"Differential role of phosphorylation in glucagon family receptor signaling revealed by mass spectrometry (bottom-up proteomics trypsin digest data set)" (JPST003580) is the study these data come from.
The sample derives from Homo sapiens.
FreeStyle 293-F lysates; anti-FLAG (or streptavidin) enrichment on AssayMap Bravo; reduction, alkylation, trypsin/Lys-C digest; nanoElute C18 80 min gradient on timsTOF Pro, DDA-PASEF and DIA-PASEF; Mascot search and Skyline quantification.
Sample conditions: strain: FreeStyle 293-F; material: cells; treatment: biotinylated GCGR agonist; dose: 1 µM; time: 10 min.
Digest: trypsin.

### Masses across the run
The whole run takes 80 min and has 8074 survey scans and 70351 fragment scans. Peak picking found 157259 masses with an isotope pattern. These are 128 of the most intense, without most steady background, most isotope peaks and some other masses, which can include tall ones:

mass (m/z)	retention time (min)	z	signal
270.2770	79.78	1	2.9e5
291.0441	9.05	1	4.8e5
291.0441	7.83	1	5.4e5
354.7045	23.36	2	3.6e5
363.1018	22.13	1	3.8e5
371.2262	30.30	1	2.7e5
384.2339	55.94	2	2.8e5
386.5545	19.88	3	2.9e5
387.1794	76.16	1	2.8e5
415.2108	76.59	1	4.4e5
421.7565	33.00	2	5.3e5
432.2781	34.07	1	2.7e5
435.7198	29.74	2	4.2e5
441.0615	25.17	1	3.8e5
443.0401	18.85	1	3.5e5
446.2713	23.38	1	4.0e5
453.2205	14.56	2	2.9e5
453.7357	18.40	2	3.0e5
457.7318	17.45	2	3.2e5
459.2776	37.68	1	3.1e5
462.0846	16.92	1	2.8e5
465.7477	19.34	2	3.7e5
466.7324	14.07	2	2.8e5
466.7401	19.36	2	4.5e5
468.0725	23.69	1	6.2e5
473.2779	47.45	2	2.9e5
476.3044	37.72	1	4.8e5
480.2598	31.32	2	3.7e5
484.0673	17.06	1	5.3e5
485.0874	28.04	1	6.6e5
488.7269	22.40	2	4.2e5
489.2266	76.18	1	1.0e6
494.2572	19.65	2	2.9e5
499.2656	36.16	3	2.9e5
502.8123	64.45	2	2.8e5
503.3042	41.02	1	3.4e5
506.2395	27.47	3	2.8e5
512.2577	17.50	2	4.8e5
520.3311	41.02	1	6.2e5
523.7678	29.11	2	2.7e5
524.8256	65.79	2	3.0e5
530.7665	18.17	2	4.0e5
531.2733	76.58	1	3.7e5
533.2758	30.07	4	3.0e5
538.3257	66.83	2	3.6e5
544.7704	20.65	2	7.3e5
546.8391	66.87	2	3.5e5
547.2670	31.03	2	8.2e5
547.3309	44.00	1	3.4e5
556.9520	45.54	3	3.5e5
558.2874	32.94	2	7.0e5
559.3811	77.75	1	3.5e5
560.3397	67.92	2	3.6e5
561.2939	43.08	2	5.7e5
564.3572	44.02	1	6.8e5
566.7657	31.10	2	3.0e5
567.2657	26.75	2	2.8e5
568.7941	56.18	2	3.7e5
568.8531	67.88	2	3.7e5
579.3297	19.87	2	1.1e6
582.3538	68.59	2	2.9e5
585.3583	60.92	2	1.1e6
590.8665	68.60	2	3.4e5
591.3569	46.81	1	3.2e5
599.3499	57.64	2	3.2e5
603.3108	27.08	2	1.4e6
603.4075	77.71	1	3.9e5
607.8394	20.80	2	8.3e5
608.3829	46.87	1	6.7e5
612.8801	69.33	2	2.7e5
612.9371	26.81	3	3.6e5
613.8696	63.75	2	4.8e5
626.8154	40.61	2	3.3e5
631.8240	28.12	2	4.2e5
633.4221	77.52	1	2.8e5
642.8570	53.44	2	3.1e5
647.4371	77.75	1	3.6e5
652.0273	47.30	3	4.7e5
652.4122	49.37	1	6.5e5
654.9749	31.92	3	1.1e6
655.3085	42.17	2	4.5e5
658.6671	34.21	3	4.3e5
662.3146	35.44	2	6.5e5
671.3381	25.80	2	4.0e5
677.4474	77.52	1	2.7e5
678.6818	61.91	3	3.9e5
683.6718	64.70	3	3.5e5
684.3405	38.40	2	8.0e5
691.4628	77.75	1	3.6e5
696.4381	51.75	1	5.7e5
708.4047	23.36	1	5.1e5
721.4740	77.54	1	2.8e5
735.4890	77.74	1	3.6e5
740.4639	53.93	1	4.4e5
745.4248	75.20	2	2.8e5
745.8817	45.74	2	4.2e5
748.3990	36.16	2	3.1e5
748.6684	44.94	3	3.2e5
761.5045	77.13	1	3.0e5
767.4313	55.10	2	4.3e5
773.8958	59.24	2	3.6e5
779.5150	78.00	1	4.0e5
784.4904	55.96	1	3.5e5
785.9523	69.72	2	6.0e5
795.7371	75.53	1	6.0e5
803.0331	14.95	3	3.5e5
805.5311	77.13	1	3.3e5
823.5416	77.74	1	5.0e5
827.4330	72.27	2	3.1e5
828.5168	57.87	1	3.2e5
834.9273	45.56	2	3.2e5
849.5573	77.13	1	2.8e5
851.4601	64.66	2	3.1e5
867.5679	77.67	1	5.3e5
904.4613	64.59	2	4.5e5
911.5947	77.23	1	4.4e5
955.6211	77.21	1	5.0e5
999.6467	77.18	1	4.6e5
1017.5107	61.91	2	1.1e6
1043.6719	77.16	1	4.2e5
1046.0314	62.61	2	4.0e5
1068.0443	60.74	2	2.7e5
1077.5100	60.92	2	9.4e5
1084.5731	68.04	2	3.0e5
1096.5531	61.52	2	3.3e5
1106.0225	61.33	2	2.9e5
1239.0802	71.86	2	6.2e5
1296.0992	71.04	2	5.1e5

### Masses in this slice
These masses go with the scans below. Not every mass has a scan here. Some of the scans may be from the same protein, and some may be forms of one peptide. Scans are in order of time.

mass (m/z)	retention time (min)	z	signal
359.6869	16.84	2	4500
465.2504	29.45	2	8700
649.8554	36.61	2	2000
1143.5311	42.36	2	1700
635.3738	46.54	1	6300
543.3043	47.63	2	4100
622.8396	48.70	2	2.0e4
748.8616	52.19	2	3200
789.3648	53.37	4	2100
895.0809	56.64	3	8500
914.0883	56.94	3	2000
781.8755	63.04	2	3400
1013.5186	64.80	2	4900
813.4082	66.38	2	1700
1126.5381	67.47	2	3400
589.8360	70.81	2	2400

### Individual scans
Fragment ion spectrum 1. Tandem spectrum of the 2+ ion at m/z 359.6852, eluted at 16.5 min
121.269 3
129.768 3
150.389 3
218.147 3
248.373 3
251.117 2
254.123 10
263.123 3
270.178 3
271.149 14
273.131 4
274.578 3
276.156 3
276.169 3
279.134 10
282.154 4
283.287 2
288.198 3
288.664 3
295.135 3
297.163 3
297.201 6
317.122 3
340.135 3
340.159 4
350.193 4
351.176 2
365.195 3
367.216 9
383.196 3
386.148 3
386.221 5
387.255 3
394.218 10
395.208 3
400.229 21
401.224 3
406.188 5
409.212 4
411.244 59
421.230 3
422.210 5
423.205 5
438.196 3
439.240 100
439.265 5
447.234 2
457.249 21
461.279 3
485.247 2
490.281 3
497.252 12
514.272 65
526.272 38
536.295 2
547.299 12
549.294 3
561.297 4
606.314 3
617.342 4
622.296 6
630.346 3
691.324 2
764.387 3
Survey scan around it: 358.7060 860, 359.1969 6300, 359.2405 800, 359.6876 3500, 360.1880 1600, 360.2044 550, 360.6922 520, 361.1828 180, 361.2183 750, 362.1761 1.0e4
Ion assignments:
- p-NH3^2, 351.176
- y4-NH3, 383.196
- y4, 400.229
- y5, 457.249
- y6-NH3, 497.252
- y6, 514.272
Proposed peptide: [Carbamidomethyl]-FGGPGAR - 0.85

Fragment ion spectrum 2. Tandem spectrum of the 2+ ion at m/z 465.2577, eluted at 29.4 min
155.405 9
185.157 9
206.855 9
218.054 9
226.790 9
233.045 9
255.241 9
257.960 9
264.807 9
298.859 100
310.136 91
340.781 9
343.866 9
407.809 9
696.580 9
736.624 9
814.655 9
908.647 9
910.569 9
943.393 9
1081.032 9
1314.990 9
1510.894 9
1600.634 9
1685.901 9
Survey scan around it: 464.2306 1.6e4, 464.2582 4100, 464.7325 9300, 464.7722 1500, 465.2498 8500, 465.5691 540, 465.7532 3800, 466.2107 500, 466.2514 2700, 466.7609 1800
Ion assignments: no ion series assigned
Proposed peptide: unidentified

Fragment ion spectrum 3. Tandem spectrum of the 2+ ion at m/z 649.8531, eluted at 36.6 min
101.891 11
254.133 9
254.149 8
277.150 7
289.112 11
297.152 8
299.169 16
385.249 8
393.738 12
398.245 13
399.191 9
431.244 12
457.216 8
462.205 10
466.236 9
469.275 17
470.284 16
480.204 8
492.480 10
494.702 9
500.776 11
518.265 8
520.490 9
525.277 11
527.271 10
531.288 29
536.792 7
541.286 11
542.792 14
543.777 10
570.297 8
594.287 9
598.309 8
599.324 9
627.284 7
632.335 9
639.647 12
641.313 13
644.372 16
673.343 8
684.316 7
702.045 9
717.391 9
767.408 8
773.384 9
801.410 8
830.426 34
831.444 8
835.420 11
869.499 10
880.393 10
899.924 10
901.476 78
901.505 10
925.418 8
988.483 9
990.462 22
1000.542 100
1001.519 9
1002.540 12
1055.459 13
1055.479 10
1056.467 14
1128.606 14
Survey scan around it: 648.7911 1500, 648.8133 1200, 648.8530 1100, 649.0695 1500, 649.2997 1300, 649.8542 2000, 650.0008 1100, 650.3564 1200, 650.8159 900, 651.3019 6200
Ion assignments:
- b2, 299.169
- b3, 398.245
- b4, 469.275
- y10^2, 500.776
- y5, 531.288
- y6, 644.372
- y8, 830.426
- y9, 901.476
- y10, 1000.542
- y11, 1128.606
Proposed peptide: [Carbamidomethyl]-LQVAGEITTGPR - 0.90

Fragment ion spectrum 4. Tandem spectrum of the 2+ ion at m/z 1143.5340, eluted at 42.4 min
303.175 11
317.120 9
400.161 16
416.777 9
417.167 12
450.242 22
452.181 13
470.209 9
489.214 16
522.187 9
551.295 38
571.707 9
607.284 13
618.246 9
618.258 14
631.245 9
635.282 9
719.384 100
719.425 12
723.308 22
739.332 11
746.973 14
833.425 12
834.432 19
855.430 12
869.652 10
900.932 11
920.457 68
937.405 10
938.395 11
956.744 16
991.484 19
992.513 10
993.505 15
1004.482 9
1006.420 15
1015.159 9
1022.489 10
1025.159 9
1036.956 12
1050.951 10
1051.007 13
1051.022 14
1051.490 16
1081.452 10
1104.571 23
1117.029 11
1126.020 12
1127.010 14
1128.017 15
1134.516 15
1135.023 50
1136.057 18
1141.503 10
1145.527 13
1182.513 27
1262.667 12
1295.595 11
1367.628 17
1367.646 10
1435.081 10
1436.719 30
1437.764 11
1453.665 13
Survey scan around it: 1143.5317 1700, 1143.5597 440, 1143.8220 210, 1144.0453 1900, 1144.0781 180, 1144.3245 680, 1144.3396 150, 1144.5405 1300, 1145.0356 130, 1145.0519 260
Ion assignments:
- y2, 303.175
- b5, 417.167
- y3, 450.242
- b6-H2O, 470.209
- y4, 551.295
- a7, 607.284
- b7, 635.282
- y6, 719.384
- y7, 833.425
- y8, 920.457
- b10, 937.405
- y9, 991.484
- b11-H2O, 1006.420
- y20^2, 1022.489
- y21^2, 1051.007
- b12, 1081.452
- y10, 1104.571
- p-H2O^2, 1134.516
- p-NH3^2, 1135.023
- b13, 1182.513
- y12, 1262.667
- b14, 1295.595
- y14, 1436.719
- b16, 1453.665
Proposed peptide: [Carbamidomethyl]-GAGSSAFSQSSGTLASNPATFQR - 0.70

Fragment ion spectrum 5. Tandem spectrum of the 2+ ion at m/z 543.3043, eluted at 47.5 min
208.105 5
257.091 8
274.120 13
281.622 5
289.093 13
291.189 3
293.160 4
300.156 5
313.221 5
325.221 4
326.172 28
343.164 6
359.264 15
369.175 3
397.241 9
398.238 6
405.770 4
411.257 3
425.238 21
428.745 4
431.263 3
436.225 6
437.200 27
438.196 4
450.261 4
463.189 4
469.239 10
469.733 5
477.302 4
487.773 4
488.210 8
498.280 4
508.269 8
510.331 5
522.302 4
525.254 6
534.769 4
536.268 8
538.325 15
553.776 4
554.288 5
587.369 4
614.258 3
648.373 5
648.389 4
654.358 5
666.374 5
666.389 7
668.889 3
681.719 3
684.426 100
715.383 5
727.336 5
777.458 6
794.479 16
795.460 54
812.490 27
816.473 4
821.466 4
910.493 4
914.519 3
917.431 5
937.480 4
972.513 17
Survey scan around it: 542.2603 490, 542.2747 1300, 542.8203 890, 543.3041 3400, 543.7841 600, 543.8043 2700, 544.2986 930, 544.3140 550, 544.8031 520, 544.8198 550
Ion assignments:
- b2, 274.120
- C[Carbamidomethyl]Q internal, 289.093
- PLD internal, 326.172
- y3, 359.264
- y7-NH3^2, 398.238
- PLDV internal, 425.238
- PLDVL internal, 538.325
- y5, 587.369
- y6, 684.426
- b6, 727.336
- y7-H2O, 794.479
- y7-NH3, 795.460
- y7, 812.490
- y8, 972.513
Proposed peptide: LC[Carbamidomethyl]QPLDVLK - 0.99

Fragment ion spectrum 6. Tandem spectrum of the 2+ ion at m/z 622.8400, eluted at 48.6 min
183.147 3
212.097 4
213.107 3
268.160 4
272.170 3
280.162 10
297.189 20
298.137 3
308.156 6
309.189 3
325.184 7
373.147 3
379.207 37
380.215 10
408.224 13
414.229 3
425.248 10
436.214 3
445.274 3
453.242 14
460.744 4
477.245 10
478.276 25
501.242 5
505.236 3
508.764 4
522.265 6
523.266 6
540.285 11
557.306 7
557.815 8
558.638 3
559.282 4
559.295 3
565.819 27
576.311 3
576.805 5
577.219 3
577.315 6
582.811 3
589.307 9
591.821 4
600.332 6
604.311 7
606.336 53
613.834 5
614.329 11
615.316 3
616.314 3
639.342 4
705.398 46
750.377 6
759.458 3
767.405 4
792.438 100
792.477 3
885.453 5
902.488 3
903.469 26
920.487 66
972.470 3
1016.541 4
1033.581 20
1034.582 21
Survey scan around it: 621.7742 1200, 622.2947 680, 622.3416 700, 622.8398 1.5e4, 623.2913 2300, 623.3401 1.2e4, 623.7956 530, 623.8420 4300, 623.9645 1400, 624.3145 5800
Ion assignments:
- a3, 297.189
- b3, 325.184
- y3, 379.207
- a4, 425.248
- b4-NH3, 436.214
- b4, 453.242
- y8^2, 460.744
- y4, 478.276
- b5-H2O, 522.265
- b5, 540.285
- y10-NH3^2, 557.306
- y10^2, 565.819
- y5-NH3, 589.307
- y5, 606.336
- p-H2O^2, 613.834
- p-NH3^2, 614.329
- b6, 639.342
- y6, 705.398
- b7-NH3, 750.377
- b7, 767.405
- y7, 792.438
- y8-H2O, 902.488
- y8-NH3, 903.469
- y8, 920.487
- y9-NH3, 1016.541
- y9, 1033.581
- y9 13C, 1034.582
Proposed peptide: [Carbamidomethyl]-GPLQSVQVFGR - 0.80

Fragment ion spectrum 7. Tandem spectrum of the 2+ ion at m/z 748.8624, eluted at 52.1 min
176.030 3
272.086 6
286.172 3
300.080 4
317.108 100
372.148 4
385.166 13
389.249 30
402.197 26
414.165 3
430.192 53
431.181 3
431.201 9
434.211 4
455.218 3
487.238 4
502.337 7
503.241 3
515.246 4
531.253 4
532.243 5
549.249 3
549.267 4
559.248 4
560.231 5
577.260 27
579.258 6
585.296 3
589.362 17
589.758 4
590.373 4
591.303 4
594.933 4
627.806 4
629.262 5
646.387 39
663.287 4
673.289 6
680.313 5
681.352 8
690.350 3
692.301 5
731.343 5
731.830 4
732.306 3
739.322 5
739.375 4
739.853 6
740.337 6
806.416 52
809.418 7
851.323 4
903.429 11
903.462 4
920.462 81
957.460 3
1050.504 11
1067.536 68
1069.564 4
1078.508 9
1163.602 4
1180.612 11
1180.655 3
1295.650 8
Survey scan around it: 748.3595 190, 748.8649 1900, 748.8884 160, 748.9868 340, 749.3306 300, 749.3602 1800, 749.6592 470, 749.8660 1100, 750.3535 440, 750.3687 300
Ion assignments:
- b3, 317.108
- y3, 389.249
- a4, 402.197
- b4, 430.192
- y4, 502.337
- a5, 549.267
- b5-H2O, 559.248
- b5, 577.260
- y5, 589.362
- y6, 646.387
- b6-H2O, 673.289
- p-H2O^2, 739.853
- p-NH3^2, 740.337
- y7, 806.416
- b7, 851.323
- y8-NH3, 903.429
- y8, 920.462
- y9-NH3, 1050.504
- y9, 1067.536
- y10-NH3, 1163.602
- y10, 1180.612
- y11, 1295.650
Proposed peptide: [Carbamidomethyl]-SGDLFNC[Carbamidomethyl]GSLTIR - 0.75

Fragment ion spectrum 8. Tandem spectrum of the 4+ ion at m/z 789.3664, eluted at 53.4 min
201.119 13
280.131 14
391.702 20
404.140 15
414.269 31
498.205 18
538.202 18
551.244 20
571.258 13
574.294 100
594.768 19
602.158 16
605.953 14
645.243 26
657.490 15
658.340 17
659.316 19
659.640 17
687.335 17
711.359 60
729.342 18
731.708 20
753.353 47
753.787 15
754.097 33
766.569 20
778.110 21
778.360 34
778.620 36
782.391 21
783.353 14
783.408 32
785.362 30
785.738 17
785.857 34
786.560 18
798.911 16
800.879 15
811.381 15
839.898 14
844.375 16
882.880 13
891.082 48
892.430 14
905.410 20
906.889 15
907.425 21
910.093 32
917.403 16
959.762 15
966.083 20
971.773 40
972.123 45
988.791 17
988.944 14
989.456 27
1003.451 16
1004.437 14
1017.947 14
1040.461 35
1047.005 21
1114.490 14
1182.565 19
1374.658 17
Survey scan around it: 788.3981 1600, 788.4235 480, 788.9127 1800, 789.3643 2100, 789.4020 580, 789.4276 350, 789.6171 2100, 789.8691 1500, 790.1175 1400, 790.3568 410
Ion assignments:
- y7^2, 391.702
- WGC[Carbamidomethyl] internal, 404.140
- y4, 414.269
- b9^2, 498.205
- y5, 574.294
- b5, 645.243
- y17^3, 659.316
- y12^2, 687.335
- y6, 711.359
- y27^4, 753.353
- y7, 782.391
- y21^3, 785.362
- b16-NH3^2, 882.880
- y26^3, 971.773
- b27^3, 1003.451
- b18^2, 1004.437
Proposed peptide: [Carbamidomethyl]-SPWGC[Carbamidomethyl]VGHGALYHSQSPEAFFAHC[Carbamidomethyl]PGIK - 0.35

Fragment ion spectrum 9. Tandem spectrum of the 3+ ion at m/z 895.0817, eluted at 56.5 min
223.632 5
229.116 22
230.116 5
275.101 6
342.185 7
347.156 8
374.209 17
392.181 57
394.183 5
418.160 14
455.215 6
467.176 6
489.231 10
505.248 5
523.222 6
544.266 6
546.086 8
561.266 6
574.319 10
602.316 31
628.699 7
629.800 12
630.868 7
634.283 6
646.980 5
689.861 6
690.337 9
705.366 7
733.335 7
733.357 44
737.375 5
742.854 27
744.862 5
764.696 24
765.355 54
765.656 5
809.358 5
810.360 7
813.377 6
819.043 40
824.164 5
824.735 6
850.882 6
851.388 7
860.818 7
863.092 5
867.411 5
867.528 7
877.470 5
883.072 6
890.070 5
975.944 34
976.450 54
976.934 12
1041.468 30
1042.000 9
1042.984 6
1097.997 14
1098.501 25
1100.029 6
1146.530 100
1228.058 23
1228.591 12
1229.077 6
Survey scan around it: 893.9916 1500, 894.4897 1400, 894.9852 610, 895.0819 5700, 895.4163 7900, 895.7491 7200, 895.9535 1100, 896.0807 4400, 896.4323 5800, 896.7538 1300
Ion assignments:
- b2, 229.116
- PIM internal, 342.185
- YPI internal, 374.209
- b3, 392.181
- YSTD internal, 467.176
- b4, 489.231
- YPIM internal, 505.248
- y8^2, 544.266
- a5, 574.319
- b5, 602.316
- y10^2, 629.800
- y5, 690.337
- a6, 705.366
- b6, 733.357
- y12^2, 742.854
- y20^3, 819.043
- y14^2, 850.882
- y14^2 13C, 851.388
- y16^2, 975.944
- y16^2 13C, 976.450
- y17^2, 1041.468
- y18^2, 1097.997
- y18^2 13C, 1098.501
- y19^2, 1146.530
- y20^2, 1228.058
Proposed peptide: VEYPIMYSTDPENGHIFNC[Carbamidomethyl]IQR - 0.90

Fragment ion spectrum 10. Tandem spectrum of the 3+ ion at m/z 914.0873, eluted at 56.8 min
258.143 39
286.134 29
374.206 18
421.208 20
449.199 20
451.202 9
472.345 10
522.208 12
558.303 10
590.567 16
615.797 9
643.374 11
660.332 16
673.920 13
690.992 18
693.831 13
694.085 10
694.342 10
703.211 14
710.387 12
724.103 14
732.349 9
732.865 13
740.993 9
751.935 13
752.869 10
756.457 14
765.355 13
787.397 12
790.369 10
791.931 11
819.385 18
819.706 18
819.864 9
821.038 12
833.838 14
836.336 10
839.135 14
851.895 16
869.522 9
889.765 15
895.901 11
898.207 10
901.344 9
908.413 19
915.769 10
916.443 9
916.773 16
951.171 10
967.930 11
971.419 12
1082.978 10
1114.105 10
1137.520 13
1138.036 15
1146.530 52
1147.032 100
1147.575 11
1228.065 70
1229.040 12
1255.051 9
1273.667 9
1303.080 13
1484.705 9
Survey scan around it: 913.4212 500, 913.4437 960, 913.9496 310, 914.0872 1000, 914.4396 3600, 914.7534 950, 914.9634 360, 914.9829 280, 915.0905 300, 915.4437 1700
Ion assignments:
- a2, 258.143
- b2, 286.134
- YPI internal, 374.206
- a3, 421.208
- b3, 449.199
- y11^2, 694.342
- b6, 790.369
- b15^2, 895.901
- p-NH3^3, 908.413
- b18^2, 1082.978
- y19-H2O^2, 1137.520
- y19-NH3^2, 1138.036
- y19^2, 1146.530
- y19^2 13C, 1147.032
- y20^2, 1228.065
- y12, 1484.705
Proposed peptide: [Carbamidomethyl]-VEYPIMYSTDPENGHIFNC[Carbamidomethyl]IQR - 0.30

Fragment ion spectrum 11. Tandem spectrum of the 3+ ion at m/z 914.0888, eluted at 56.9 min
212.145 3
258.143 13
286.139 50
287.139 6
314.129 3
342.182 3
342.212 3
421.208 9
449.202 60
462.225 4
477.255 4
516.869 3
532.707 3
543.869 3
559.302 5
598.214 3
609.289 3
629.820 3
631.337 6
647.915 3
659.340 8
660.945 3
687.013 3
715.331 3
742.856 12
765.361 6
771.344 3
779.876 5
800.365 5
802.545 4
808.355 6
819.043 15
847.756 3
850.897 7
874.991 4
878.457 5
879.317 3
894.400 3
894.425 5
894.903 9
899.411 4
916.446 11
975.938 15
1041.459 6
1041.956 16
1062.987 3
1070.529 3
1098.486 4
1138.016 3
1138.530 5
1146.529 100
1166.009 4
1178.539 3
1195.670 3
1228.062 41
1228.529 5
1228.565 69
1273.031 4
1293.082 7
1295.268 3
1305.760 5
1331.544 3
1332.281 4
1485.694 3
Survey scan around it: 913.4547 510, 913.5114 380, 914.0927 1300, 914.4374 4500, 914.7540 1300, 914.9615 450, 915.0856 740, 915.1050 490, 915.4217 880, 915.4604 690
Ion assignments:
- a2, 258.143
- b2, 286.139
- PIM internal, 342.182
- a3, 421.208
- b3, 449.202
- b5, 659.340
- y12^2, 742.856
- y13^2, 800.365
- y20^3, 819.043
- y14^2, 850.897
- y15^2, 894.400
- y16^2, 975.938
- y17^2, 1041.459
- y8-NH3, 1070.529
- y19-NH3^2, 1138.016
- y19^2, 1146.529
- y20^2, 1228.062
- y20^2 13C, 1228.565
Proposed peptide: [Carbamidomethyl]-VEYPIMYSTDPENGHIFNC[Carbamidomethyl]IQR - 0.35

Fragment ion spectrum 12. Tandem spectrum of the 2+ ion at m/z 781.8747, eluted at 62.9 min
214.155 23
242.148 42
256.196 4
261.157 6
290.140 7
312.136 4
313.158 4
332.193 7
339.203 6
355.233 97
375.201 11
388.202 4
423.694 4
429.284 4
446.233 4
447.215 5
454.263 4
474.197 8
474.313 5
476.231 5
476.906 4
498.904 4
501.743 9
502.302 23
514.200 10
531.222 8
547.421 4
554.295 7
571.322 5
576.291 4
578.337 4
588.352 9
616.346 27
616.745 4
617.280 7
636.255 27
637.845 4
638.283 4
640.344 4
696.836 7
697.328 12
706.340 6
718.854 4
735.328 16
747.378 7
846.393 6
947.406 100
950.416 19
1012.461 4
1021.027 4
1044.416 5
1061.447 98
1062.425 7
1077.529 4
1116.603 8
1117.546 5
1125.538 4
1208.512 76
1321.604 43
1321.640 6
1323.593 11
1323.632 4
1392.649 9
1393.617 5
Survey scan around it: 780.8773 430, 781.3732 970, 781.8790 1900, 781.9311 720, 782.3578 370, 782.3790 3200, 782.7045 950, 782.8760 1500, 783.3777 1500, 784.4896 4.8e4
Ion assignments:
- a2, 214.155
- b2, 242.148
- b3, 355.233
- LFN internal, 375.201
- y7^2, 474.197
- y3, 476.231
- b4, 502.302
- y8^2, 531.222
- a5, 588.352
- b5, 616.346
- y4, 636.255
- y5, 735.328
- y7, 947.406
- y8-NH3, 1044.416
- y8, 1061.447
- y9, 1208.512
- y10, 1321.604
- y11, 1392.649
Proposed peptide: [Carbamidomethyl]-LALFNPDVC[Carbamidomethyl]WDR - 0.85

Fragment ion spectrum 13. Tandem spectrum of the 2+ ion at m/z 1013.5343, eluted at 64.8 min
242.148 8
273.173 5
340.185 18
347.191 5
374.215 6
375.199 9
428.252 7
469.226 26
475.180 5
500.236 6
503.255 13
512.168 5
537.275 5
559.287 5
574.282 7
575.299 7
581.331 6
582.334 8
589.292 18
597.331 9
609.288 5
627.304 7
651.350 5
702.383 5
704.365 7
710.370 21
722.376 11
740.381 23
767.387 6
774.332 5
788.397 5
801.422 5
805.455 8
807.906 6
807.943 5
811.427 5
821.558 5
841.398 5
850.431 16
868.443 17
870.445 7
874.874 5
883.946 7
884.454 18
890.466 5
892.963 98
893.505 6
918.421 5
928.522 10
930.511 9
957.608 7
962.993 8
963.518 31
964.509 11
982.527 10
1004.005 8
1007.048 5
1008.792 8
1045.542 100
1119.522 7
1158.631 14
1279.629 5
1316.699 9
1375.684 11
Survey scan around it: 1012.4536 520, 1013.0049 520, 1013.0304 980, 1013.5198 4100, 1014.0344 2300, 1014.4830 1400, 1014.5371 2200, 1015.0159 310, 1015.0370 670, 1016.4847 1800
Ion assignments:
- b2, 242.148
- PLE internal, 340.185
- y3, 374.215
- PLEE internal, 469.226
- y4, 503.255
- b5, 581.331
- b6, 710.370
- b7, 767.387
- y7, 801.422
- b8-H2O, 850.431
- b8, 868.443
- y16-H2O^2, 883.946
- y16-NH3^2, 884.454
- y16^2, 892.963
- b9-H2O, 963.518
- y9, 1045.542
- y10, 1158.631
- y12, 1316.699
Proposed peptide: [Carbamidomethyl]-IAPLEEGTLPFNLAEAQR - 0.75

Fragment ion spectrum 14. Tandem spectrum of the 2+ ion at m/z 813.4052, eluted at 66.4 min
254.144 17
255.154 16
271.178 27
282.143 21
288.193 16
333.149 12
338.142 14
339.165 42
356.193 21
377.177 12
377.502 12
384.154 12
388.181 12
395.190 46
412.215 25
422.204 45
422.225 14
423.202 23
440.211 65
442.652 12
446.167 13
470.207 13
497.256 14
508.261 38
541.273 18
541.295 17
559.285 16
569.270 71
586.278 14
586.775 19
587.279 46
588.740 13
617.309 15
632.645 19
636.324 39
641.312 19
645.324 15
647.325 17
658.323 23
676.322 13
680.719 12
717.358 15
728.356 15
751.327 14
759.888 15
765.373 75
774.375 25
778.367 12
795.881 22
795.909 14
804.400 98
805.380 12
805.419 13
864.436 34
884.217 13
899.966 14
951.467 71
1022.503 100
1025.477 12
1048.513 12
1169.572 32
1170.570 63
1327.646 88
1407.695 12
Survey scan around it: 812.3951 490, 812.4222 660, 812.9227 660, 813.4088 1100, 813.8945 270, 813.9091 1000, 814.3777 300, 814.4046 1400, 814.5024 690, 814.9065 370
Ion assignments:
- a2, 271.178
- b2-NH3, 282.143
- b3-NH3, 339.165
- b3, 356.193
- b4-NH3, 440.211
- y3, 508.261
- b5-NH3, 587.279
- y4, 636.324
- b6-NH3, 658.323
- y5, 765.373
- p-H2O^2, 804.400
- y6, 864.436
- y7, 951.467
- y8, 1022.503
- y9, 1169.572
- y11, 1327.646
Proposed peptide: [Carbamidomethyl]-QIGTFASVEQFWR - 0.30

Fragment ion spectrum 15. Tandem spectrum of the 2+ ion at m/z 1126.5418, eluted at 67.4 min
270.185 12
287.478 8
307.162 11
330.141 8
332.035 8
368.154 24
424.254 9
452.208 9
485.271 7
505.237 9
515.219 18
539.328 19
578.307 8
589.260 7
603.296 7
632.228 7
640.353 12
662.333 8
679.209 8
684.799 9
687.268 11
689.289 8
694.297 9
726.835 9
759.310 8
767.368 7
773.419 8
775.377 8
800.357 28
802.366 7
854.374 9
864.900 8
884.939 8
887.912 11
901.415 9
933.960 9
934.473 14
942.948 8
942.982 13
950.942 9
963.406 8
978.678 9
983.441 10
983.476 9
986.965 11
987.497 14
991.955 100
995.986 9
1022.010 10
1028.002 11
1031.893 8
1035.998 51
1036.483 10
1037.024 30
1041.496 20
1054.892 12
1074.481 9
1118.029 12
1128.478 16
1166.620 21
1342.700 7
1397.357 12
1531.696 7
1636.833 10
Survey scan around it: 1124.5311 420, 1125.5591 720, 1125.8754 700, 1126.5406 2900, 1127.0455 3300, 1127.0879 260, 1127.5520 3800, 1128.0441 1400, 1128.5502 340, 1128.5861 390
Ion assignments:
- b3, 270.185
- y2, 368.154
- b5, 424.254
- y3, 515.219
- b17-H2O^2, 933.960
- b17^2, 942.982
- y16-NH3^2, 983.441
- y16^2, 991.955
- b18^2, 1035.998
- y17^2, 1041.496
- p-NH3^2, 1118.029
- b13-NH3, 1342.700
- y11, 1531.696
- b15, 1636.833
Proposed peptide: AVVPGPAEHPLQYNYTFWY - 0.70

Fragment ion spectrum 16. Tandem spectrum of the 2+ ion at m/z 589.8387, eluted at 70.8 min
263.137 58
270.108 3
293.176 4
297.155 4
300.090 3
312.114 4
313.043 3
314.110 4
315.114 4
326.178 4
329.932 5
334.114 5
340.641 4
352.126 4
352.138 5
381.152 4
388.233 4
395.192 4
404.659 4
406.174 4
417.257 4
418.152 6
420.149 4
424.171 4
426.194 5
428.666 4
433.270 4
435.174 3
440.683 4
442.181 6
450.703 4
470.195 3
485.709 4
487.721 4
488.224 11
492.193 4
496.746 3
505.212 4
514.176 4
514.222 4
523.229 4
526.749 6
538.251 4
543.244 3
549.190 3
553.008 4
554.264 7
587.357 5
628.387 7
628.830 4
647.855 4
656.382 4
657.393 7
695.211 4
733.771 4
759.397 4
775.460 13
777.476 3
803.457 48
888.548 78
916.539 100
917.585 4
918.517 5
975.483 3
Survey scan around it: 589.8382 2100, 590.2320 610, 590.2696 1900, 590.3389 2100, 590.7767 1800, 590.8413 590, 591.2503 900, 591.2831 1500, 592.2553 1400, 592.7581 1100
Ion assignments:
- y2, 263.137
- b5^2, 293.176
- b3, 417.257
- a6, 628.387
- b6, 656.382
- a7, 775.460
- b7, 803.457
- b8, 916.539
- y8, 918.517
Proposed peptide: LFRPAAFLPF - 0.98

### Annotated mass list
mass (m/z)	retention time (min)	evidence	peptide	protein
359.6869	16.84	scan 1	[Carbamidomethyl]-FGGPGAR	RPS16
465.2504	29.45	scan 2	unlabelled	-
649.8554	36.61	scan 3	[Carbamidomethyl]-LQVAGEITTGPR	SLC25A13 (or a close relative)
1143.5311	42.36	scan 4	[Carbamidomethyl]-GAGSSAFSQSSGTLASNPATFQR (uncertain)	DERPC, if the peptide is right
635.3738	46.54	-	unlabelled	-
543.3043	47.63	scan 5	LC[Carbamidomethyl]QPLDVLK	SLC25A10
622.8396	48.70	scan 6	[Carbamidomethyl]-GPLQSVQVFGR (uncertain)	RPS16, if the peptide is right
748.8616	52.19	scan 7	[Carbamidomethyl]-SGDLFNC[Carbamidomethyl]GSLTIR (uncertain)	BCKDHB, if the peptide is right
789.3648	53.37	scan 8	[Carbamidomethyl]-SPWGC[Carbamidomethyl]VGHGALYHSQSPEAFFAHC[Carbamidomethyl]PGIK (only a guess)	BCKDHB, if the peptide is right
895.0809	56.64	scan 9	VEYPIMYSTDPENGHIFNC[Carbamidomethyl]IQR	MGST3
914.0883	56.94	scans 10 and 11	[Carbamidomethyl]-VEYPIMYSTDPENGHIFNC[Carbamidomethyl]IQR (only a guess)	MGST3, if the peptide is right
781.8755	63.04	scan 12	[Carbamidomethyl]-LALFNPDVC[Carbamidomethyl]WDR	NDUFA4
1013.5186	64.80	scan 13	[Carbamidomethyl]-IAPLEEGTLPFNLAEAQR (uncertain)	SLC25A13, if the peptide is right
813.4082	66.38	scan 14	[Carbamidomethyl]-QIGTFASVEQFWR (only a guess)	EIF4E2, if the peptide is right
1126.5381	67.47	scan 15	AVVPGPAEHPLQYNYTFWY (uncertain)	EIF4E2, if the peptide is right
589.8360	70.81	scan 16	LFRPAAFLPF	SFXN4